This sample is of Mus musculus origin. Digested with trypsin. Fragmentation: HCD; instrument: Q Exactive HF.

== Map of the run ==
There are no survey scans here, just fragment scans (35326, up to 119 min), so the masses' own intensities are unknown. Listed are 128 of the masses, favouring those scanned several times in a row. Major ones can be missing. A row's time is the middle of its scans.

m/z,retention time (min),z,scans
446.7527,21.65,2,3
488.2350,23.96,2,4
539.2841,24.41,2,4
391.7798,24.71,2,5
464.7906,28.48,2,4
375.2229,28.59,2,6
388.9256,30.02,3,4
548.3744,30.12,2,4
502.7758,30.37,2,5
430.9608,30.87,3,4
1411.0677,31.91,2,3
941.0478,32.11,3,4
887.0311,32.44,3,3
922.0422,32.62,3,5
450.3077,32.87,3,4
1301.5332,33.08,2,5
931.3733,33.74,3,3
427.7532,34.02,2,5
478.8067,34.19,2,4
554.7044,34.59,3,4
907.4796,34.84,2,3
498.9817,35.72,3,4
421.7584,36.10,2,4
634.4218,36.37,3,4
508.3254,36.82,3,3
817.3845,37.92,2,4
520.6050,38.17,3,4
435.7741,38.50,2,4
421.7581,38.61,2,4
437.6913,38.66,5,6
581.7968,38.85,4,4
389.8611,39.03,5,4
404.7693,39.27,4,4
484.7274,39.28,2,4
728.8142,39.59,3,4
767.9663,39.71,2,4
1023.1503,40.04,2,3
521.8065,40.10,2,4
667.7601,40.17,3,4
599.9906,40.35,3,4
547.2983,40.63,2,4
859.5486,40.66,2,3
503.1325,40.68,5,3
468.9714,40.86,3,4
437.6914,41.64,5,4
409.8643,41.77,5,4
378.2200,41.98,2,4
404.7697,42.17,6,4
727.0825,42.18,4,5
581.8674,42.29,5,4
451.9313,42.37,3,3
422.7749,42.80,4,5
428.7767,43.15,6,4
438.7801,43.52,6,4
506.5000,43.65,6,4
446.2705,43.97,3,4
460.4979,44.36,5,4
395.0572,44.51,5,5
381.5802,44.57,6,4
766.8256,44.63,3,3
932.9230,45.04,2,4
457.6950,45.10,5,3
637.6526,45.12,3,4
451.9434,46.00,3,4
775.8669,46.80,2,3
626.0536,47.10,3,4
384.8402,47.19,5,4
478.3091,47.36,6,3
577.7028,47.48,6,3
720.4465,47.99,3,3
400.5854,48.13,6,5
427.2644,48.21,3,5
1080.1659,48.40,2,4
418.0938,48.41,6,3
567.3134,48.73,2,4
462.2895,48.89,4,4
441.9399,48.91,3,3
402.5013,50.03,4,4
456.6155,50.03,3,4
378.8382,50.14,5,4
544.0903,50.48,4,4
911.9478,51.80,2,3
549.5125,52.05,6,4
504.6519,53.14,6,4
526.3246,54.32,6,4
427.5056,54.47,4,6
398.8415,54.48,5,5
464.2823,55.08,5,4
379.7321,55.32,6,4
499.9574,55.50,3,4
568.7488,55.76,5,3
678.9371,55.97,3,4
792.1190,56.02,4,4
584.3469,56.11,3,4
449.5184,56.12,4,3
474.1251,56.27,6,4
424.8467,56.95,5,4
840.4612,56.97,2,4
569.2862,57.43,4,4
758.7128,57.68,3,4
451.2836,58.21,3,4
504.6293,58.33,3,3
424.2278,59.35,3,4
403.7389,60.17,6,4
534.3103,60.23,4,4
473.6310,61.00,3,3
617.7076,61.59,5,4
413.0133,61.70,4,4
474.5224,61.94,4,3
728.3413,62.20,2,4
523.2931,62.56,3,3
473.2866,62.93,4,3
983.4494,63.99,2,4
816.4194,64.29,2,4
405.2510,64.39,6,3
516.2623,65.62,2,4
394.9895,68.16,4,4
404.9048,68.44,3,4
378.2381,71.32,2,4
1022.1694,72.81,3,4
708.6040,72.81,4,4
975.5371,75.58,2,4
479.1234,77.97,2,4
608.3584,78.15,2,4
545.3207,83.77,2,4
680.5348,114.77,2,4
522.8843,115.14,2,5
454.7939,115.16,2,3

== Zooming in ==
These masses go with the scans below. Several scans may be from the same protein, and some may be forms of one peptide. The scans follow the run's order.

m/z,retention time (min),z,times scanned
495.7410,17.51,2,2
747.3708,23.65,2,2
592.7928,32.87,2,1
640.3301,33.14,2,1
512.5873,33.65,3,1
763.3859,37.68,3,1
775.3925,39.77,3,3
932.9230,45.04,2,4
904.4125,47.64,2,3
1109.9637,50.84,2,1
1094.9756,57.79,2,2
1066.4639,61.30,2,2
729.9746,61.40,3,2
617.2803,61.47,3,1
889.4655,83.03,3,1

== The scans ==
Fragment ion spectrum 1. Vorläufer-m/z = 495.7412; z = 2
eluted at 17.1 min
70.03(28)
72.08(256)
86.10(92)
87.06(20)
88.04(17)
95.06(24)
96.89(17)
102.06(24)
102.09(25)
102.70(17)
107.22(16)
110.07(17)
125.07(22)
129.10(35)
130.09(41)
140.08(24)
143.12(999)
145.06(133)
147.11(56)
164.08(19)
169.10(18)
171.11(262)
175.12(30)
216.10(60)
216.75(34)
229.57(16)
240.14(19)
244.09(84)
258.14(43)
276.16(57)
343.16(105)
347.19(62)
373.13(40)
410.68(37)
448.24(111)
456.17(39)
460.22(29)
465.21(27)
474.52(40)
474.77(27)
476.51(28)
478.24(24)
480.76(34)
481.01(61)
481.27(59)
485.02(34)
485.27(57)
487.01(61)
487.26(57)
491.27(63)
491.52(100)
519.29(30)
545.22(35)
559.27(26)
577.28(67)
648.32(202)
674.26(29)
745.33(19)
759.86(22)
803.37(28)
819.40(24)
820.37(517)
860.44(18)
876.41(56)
Assigned peaks:
immonium V	72.08
immonium E	102.06
y1-H2O	129.10
y1-NH3	130.09
a2	143.12
y1	147.11
b2	171.11
D[+57.0215]A-CO internal	216.10
D[+57.0215]A internal	244.09
y2-H2O	258.14
y2	276.16
b3	343.16
y3	347.19
D[+57.0215]AE internal	373.13
y4	448.24
y5-H2O	559.27
y5	577.28
y6	648.32
y7	820.37
Peptide call: AVD[+57.0215]AETAEK
Confidence in the match: 0.90

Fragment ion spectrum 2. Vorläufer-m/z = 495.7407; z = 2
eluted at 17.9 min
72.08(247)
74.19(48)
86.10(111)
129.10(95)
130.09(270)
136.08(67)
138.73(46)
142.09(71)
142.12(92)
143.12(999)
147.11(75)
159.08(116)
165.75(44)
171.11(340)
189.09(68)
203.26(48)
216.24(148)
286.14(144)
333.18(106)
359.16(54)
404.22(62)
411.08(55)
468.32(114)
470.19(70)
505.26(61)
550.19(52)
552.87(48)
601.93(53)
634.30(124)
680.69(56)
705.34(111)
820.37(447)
Same precursor as scan 1. A modification may sit on another residue here, which would move the fragments between the two sites. Shared peaks include scan 1's b2, y1 and y7.
Assigned peaks:
immonium V	72.08
y1-H2O	129.10
y1-NH3	130.09
a2	143.12
y1	147.11
b2	171.11
b3	286.14
y2	333.18
TAE[+57.0215] internal	359.16
y3	404.22
y4	505.26
y5	634.30
y6	705.34
y7	820.37
Peptide call: AVDAETAE[+57.0215]K
Confidence in the match: 0.90

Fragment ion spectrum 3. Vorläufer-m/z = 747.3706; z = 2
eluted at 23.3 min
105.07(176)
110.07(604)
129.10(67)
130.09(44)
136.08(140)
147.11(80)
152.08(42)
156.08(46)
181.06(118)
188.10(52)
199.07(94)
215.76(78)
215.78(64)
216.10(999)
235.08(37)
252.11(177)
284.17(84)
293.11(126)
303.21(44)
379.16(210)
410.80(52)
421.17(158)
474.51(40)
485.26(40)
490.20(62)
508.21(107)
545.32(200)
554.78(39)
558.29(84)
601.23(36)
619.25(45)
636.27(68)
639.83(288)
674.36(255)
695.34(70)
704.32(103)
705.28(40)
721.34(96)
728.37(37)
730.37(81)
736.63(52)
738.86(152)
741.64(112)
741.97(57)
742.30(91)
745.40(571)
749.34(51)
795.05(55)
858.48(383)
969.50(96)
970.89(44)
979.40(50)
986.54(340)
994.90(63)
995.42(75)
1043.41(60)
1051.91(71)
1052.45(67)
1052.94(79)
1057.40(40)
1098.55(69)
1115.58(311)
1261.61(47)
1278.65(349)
Assigned peaks:
y1-H2O	129.10
y1-NH3	130.09
immonium Y	136.08
y1	147.11
a2	188.10
b2-NH3	199.07
b2	216.10
YE internal	293.11
y2	303.21
b3	379.16
QYE internal	421.17
y8-NH3^2	485.26
b4-H2O	490.20
b4	508.21
y4	545.32
y9^2	558.29
b5	636.27
y10^2	639.83
y5	674.36
y11-NH3^2	695.34
y6-NH3	728.37
parent-NH3^2	738.86
y6	745.40
b6	749.34
y7	858.48
y8	986.54
y9-NH3	1098.55
y9	1115.58
y10-NH3	1261.61
y10	1278.65
Peptide call: SQYEQLAEQNRK
Confidence in the match: 0.99

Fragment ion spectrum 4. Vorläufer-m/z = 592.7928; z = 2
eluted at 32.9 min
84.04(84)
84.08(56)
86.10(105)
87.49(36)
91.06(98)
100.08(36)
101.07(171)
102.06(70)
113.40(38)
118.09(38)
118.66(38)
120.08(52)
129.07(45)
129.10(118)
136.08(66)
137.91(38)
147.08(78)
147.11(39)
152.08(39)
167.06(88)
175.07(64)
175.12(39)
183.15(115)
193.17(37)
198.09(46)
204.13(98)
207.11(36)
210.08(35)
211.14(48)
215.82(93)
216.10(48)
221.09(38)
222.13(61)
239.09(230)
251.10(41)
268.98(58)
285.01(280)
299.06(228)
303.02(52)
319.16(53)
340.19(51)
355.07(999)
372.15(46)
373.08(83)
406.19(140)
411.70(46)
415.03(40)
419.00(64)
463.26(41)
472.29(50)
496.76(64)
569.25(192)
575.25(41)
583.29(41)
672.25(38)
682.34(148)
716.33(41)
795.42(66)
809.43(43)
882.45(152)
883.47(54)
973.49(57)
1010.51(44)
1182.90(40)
Assigned peaks:
immonium Q-NH3	84.04
immonium K-NH3	84.08
immonium L/I	86.10
immonium Q	101.07
y1-H2O	129.10
immonium Y	136.08
a2	147.08
y1	147.11
b2	175.07
y2	204.13
y3	319.16
b4-H2O	372.15
y4	406.19
y9-H2O^2	496.76
y5	569.25
y6	682.34
y7	795.42
y8	882.45
y9	1010.51
Peptide call: SSQSLLYSN[+0.9840]GK
Confidence in the match: 0.99

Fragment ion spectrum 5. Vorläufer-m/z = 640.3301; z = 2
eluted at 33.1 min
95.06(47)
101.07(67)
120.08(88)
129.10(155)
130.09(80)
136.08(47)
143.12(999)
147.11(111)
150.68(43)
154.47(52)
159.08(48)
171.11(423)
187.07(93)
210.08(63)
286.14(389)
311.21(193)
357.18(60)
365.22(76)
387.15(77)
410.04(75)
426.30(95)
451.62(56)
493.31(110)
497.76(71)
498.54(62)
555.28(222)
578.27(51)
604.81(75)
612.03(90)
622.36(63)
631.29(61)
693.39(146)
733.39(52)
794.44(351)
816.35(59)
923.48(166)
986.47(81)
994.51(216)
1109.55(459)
Compared with scan 1, the neutral mass is about 289.18 Da heavier. The peaks in common include that scan's b2 and y1. Shifted by that mass: that scan's y7 to 1109.55 (y10 here).
Assigned peaks:
immonium F	120.08
y1-H2O	129.10
y1-NH3	130.09
a2	143.12
y1	147.11
DA-CO internal	159.08
b2	171.11
DA internal	187.07
b3	286.14
b4	357.18
y3	365.22
y4	493.31
y9^2	497.76
y10^2	555.28
y11^2	604.81
y5	622.36
y6	693.39
y7	794.44
y8	923.48
b10	986.47
y9	994.51
y10	1109.55
Peptide call: AVDAETAEKAFK
Confidence in the match: 0.99

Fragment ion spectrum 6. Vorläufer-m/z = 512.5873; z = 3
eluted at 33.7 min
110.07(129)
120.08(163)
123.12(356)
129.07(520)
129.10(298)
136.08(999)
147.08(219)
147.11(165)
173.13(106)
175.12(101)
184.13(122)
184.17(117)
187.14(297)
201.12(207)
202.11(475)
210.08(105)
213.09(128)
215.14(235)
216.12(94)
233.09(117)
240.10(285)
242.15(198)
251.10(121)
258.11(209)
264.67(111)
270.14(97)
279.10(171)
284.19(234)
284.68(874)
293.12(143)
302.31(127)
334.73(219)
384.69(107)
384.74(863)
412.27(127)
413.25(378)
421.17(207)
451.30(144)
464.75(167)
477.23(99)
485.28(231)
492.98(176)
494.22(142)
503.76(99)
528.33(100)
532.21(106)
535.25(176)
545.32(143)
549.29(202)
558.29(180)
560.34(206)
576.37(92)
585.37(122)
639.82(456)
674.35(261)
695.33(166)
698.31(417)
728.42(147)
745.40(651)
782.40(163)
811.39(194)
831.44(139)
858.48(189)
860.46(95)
Against scan 3, the neutral mass is about 42.01 Da heavier. Recurring here: scan 3's y1, y4, y5, y6, y7, y9^2 and y10^2. Shifted by that mass: that scan's b2 to 258.11, b3 to 421.17.
Assigned peaks:
y1-H2O	129.10
immonium Y	136.08
y1	147.11
b2-H2O	240.10
b2	258.11
b3	421.17
b4-H2O	532.21
y4	545.32
y9-H2O^2	549.29
y9^2	558.29
y10^2	639.82
y5	674.35
b11^2	695.33
y6	745.40
y7	858.48
Peptide call: [+42.0106]-SQYEQLAEQNRK
Confidence in the match: 0.85

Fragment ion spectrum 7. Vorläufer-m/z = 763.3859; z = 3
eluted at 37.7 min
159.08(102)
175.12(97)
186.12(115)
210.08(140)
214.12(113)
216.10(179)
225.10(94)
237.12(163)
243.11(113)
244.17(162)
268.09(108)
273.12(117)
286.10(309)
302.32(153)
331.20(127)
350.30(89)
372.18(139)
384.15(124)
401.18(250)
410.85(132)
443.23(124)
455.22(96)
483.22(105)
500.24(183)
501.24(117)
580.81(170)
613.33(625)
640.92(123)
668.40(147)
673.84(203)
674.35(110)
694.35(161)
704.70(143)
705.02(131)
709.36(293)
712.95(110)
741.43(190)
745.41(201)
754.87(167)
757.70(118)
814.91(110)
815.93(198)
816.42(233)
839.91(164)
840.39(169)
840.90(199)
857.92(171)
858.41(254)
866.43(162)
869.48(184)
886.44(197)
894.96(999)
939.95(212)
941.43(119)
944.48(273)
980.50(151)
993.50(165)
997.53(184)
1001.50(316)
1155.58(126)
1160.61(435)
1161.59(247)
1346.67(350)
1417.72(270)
Assigned peaks:
b2	159.08
SQ internal	216.10
QN internal	243.11
y2	244.17
GTN internal	273.12
y3	331.20
NVGT internal	372.18
b4-NH3	384.15
b4	401.18
b5-NH3	483.22
b5	500.24
y10^2	580.81
y6	613.33
y11^2	673.84
y12^2	709.36
y7	741.43
parent-NH3^3	757.70
y14^2	815.93
y15-NH3^2	857.92
y15^2	866.43
y8	869.48
y16-NH3^2	886.44
y16^2	894.96
y17^2	944.48
y9-NH3	980.50
y9	997.53
y18^2	1001.50
y10	1160.61
y11	1346.67
y12	1417.72
Peptide call: ASQNVGTNVAWYQQKPGQSPK
Confidence in the match: 0.99

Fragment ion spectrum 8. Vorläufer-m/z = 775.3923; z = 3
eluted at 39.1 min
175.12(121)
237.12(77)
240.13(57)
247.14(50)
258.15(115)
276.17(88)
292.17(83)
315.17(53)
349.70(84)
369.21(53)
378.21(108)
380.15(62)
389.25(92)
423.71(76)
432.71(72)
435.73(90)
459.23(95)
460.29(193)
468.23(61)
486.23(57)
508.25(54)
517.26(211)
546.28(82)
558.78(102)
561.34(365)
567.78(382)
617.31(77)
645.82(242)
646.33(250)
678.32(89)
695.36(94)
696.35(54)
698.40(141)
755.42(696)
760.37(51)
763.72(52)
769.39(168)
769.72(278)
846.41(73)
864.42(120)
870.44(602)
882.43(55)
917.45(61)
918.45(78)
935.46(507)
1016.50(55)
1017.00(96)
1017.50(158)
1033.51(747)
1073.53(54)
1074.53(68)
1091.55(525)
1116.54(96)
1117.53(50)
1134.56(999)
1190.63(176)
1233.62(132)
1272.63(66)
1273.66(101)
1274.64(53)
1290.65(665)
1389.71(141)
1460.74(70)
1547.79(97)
Assigned peaks: -
Peptide call: no reliable match

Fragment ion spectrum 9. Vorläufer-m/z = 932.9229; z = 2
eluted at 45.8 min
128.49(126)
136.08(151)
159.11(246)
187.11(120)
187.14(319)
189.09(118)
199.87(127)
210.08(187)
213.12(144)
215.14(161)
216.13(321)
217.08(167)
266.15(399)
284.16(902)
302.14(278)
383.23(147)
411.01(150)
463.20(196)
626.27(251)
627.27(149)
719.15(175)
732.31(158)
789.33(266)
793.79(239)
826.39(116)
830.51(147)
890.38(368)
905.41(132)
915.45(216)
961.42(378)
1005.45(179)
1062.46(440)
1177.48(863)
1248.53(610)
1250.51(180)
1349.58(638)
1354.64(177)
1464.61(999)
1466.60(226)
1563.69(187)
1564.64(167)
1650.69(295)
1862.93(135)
Assigned peaks: -
Peptide call: no confident match

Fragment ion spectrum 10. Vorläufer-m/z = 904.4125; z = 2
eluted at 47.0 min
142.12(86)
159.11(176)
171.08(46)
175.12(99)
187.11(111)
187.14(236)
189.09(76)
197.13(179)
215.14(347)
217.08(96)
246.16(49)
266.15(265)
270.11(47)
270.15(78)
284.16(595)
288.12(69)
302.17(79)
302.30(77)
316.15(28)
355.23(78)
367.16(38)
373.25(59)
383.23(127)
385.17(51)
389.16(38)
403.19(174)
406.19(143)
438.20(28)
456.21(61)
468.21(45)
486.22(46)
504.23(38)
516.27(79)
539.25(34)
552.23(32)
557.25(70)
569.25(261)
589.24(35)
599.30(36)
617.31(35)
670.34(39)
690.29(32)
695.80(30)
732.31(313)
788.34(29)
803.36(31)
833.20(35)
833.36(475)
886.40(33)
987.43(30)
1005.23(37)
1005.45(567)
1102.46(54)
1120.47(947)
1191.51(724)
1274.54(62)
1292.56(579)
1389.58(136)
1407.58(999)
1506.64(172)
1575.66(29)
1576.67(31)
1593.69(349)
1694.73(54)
Assigned peaks:
SV-CO internal	159.11
TS-H2O internal	171.08
y1	175.12
SV internal	187.11
a2	187.14
TS internal	189.09
b2-H2O	197.13
b2	215.14
DT internal	217.08
y2	246.16
DTA-H2O internal	270.11
b3-H2O	284.16
DTA internal	288.12
b3	302.17
VDT internal	316.15
b4-H2O	383.23
y3-NH3	389.16
y3	406.19
b5	516.27
y4-NH3	552.23
y4	569.25
b6-H2O	599.30
b6	617.31
b7-H2O	670.34
y5	732.31
y14-H2O^2	788.34
y6	833.36
y8-H2O	987.43
y8	1005.45
y9-H2O	1102.46
y9	1120.47
y10	1191.51
y11	1292.56
y12-H2O	1389.58
y12	1407.58
y14-NH3	1576.67
y14	1593.69
y15	1694.73
Peptide call: ITSVDTADTATYYC[+57.0215]AR
Confidence in the match: 0.99

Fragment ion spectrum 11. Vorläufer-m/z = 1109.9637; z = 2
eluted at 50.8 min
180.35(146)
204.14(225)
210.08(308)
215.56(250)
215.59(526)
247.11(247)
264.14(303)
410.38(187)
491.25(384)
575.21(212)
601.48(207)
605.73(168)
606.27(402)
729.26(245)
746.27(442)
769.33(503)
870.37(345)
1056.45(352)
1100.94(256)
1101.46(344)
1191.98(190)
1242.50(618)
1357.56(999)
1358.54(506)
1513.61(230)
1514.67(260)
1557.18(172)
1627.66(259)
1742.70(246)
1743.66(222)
Assigned peaks:
a2	264.14
y4	491.25
b5-NH3	575.21
y5	606.27
b7-NH3	746.27
y6	769.33
y7	870.37
y8	1056.45
parent-H2O^2	1100.94
parent-NH3^2	1101.46
y10	1242.50
y11	1357.56
y13	1513.61
y14	1627.66
y15	1742.70
Peptide call: QYANDNGVDGEWTYDD[+57.0215]ATK
Confidence in the match: 0.30
Other possibilities: QYANDNGVDGEWTYDDATK[+57.0215] 0.05
The fragments leave the site open.

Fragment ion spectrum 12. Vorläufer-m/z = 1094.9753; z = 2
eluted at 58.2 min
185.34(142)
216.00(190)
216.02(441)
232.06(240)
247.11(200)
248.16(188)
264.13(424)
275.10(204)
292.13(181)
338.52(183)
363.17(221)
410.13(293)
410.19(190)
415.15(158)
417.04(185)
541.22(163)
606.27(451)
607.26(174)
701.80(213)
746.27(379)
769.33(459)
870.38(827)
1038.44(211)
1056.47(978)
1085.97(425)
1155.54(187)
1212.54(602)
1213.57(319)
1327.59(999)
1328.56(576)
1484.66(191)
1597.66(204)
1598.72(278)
Assigned peaks:
y2	248.16
a2	264.13
b2-NH3	275.10
b2	292.13
b3	363.17
ANDN internal	415.15
y5	606.27
b7-NH3	746.27
y6	769.33
y7	870.38
y8-H2O	1038.44
y8	1056.47
parent-H2O^2	1085.97
y9	1155.54
y10	1212.54
y11	1327.59
Peptide call: QYANDNGVDGVWTYDD[+57.0215]ATK
Confidence in the match: 0.35
Other possibilities: QYANDNGVDGVWTYD[+57.0215]DATK 0.35
The fragments leave the site open.

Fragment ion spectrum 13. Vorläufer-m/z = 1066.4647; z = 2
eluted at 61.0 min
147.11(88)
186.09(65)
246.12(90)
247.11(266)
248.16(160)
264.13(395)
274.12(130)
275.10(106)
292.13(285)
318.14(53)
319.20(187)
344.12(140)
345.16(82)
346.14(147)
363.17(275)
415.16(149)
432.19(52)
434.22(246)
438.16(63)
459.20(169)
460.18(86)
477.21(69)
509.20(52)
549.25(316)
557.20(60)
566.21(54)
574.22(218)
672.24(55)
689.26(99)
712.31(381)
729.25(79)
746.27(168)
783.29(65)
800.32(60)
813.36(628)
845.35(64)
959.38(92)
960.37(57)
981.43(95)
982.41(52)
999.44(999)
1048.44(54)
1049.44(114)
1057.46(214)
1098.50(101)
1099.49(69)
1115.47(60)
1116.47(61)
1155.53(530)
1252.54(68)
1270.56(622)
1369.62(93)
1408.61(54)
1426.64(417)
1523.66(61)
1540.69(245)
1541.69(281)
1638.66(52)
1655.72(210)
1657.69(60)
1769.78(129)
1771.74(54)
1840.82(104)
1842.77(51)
Assigned peaks:
y1	147.11
AN internal	186.09
y2	248.16
a2	264.13
b2-H2O	274.12
b2-NH3	275.10
b2	292.13
y3	319.20
NDN internal	344.12
b3-H2O	345.16
b3-NH3	346.14
b3	363.17
ANDN internal	415.16
y4	434.22
b4-H2O	459.20
b4-NH3	460.18
b4	477.21
y5	549.25
b5-H2O	574.22
b6-NH3	689.26
y6	712.31
b7-NH3	746.27
y7	813.36
b8-NH3	845.35
b9-H2O	959.38
b9-NH3	960.37
y8-H2O	981.43
y8-NH3	982.41
y8	999.44
parent-H2O^2	1057.46
y9	1098.50
b11-H2O	1115.47
b11-H2O+i	1116.47
y10	1155.53
y11-H2O	1252.54
y11	1270.56
y12	1369.62
y13	1426.64
y14-NH3	1523.66
y14	1540.69
y14+i	1541.69
y15	1655.72
Peptide call: QYANDNGVDGVWTYDDATK
Confidence in the match: 0.99

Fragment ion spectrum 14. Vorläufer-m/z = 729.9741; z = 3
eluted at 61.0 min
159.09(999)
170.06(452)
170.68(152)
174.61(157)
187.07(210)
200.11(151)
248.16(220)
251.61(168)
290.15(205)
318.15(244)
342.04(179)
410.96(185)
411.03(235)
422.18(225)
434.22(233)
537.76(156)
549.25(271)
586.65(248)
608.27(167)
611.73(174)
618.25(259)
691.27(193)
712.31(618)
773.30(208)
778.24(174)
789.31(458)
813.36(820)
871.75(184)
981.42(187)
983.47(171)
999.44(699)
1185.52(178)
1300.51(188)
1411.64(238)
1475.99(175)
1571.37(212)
Assigned peaks:
immonium W	159.09
GE internal	187.07
y2	248.16
a2	290.15
b2	318.15
y4	434.22
y5	549.25
b5	618.25
y6	712.31
b7	789.31
y7	813.36
y8-H2O	981.42
y8	999.44
y10	1185.52
y11	1300.51
Peptide call: [+26.0157]-QYANDNGVDGEWTYDDATK
Confidence in the match: 0.90

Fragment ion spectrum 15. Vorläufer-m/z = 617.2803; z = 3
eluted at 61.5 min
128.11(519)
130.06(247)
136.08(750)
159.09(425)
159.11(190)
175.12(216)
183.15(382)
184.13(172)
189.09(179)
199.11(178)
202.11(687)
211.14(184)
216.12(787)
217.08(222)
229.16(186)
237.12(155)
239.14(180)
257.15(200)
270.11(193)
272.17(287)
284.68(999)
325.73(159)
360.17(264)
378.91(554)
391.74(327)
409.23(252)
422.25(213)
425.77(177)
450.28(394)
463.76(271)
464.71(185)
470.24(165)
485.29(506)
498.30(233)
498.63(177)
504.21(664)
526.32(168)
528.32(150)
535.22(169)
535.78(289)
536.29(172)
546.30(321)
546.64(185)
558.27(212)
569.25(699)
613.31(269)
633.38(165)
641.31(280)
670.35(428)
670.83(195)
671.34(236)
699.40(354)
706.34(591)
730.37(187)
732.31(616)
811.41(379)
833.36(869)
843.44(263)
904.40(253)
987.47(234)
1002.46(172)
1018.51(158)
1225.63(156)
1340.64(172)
Against scan 10, the neutral mass is about 42.01 Da heavier. Shared peaks include that scan's y1, y4, y5 and y6. Moved by the same mass: scan 10's b2 to 257.15, b5 to 558.27.
Assigned peaks:
a1	128.11
immonium Y	136.08
y1	175.12
a2	229.16
b2-H2O	239.14
b2	257.15
b5	558.27
y4	569.25
b6-H2O	641.31
b7	730.37
y5	732.31
y6	833.36
y7	904.40
Peptide call: [+42.0106]-ITSVDTADTATYYC[+57.0215]AR
Confidence in the match: 0.85

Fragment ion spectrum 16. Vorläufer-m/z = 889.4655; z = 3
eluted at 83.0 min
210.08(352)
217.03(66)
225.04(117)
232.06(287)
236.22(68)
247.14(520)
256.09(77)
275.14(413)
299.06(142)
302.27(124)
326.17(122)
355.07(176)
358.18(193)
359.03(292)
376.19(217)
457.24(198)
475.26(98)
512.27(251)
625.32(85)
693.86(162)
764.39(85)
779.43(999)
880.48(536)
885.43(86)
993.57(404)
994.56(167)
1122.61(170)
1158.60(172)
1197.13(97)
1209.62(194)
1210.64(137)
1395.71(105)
Assigned peaks:
a2	247.14
b2	275.14
PEV internal	326.17
b3-H2O	358.18
b3	376.19
b4-H2O	457.24
b4	475.26
y4	512.27
PEVIDA internal	625.32
b12^2	693.86
b14-NH3^2	764.39
y7	779.43
y8	880.48
y9	993.57
y10	1122.61
b10	1158.60
y13	1395.71
Peptide call: [+26.0157]-TFTVTEKPEVIDASELTPAVTTYK
Confidence in the match: 0.85

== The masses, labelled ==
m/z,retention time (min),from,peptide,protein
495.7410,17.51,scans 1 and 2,AVD[+57.0215]AETAEK,"spg of Streptococcus sp., a contaminant"
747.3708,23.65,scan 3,SQYEQLAEQNRK,"KRT10 of Homo sapiens (or a close relative), a contaminant"
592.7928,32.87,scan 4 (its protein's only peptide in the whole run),SSQSLLYSN[+0.9840]GK,Igkv1-133 (rests on one peptide)
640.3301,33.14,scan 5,AVDAETAEKAFK,"spg of Streptococcus sp., a contaminant"
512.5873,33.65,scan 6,[+42.0106]-SQYEQLAEQNRK,"KRT10 of Homo sapiens (or a close relative), a contaminant"
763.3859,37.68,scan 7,ASQNVGTNVAWYQQKPGQSPK,Igkv6-15
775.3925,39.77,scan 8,unlabelled,-
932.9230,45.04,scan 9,unlabelled,-
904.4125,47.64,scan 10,ITSVDTADTATYYC[+57.0215]AR,Ighv8-12
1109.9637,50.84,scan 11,QYANDNGVDGEWTYDD[+57.0215]ATK (only a guess),"spg of Streptococcus sp., a contaminant, if the peptide is right"
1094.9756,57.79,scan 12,QYANDNGVDGVWTYDD[+57.0215]ATK (only a guess),"spg of Streptococcus sp., a contaminant, if the peptide is right"
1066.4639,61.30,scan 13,QYANDNGVDGVWTYDDATK,"spg of Streptococcus sp., a contaminant"
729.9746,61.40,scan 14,[+26.0157]-QYANDNGVDGEWTYDDATK,"spg of Streptococcus sp., a contaminant"
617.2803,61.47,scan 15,[+42.0106]-ITSVDTADTATYYC[+57.0215]AR,Ighv8-12
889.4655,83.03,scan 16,[+26.0157]-TFTVTEKPEVIDASELTPAVTTYK,"spg of Streptococcus sp., a contaminant"

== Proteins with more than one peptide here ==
- Scans 1, 2, 5, 13, 14 and 16: 5 peptides of Immunoglobulin G-binding protein G (spg, P06654, Streptococcus sp.), a common contaminant. These scans cover residues 258-300 and 316-346 of its 448 residues. Scans 11 and 12 may belong here too.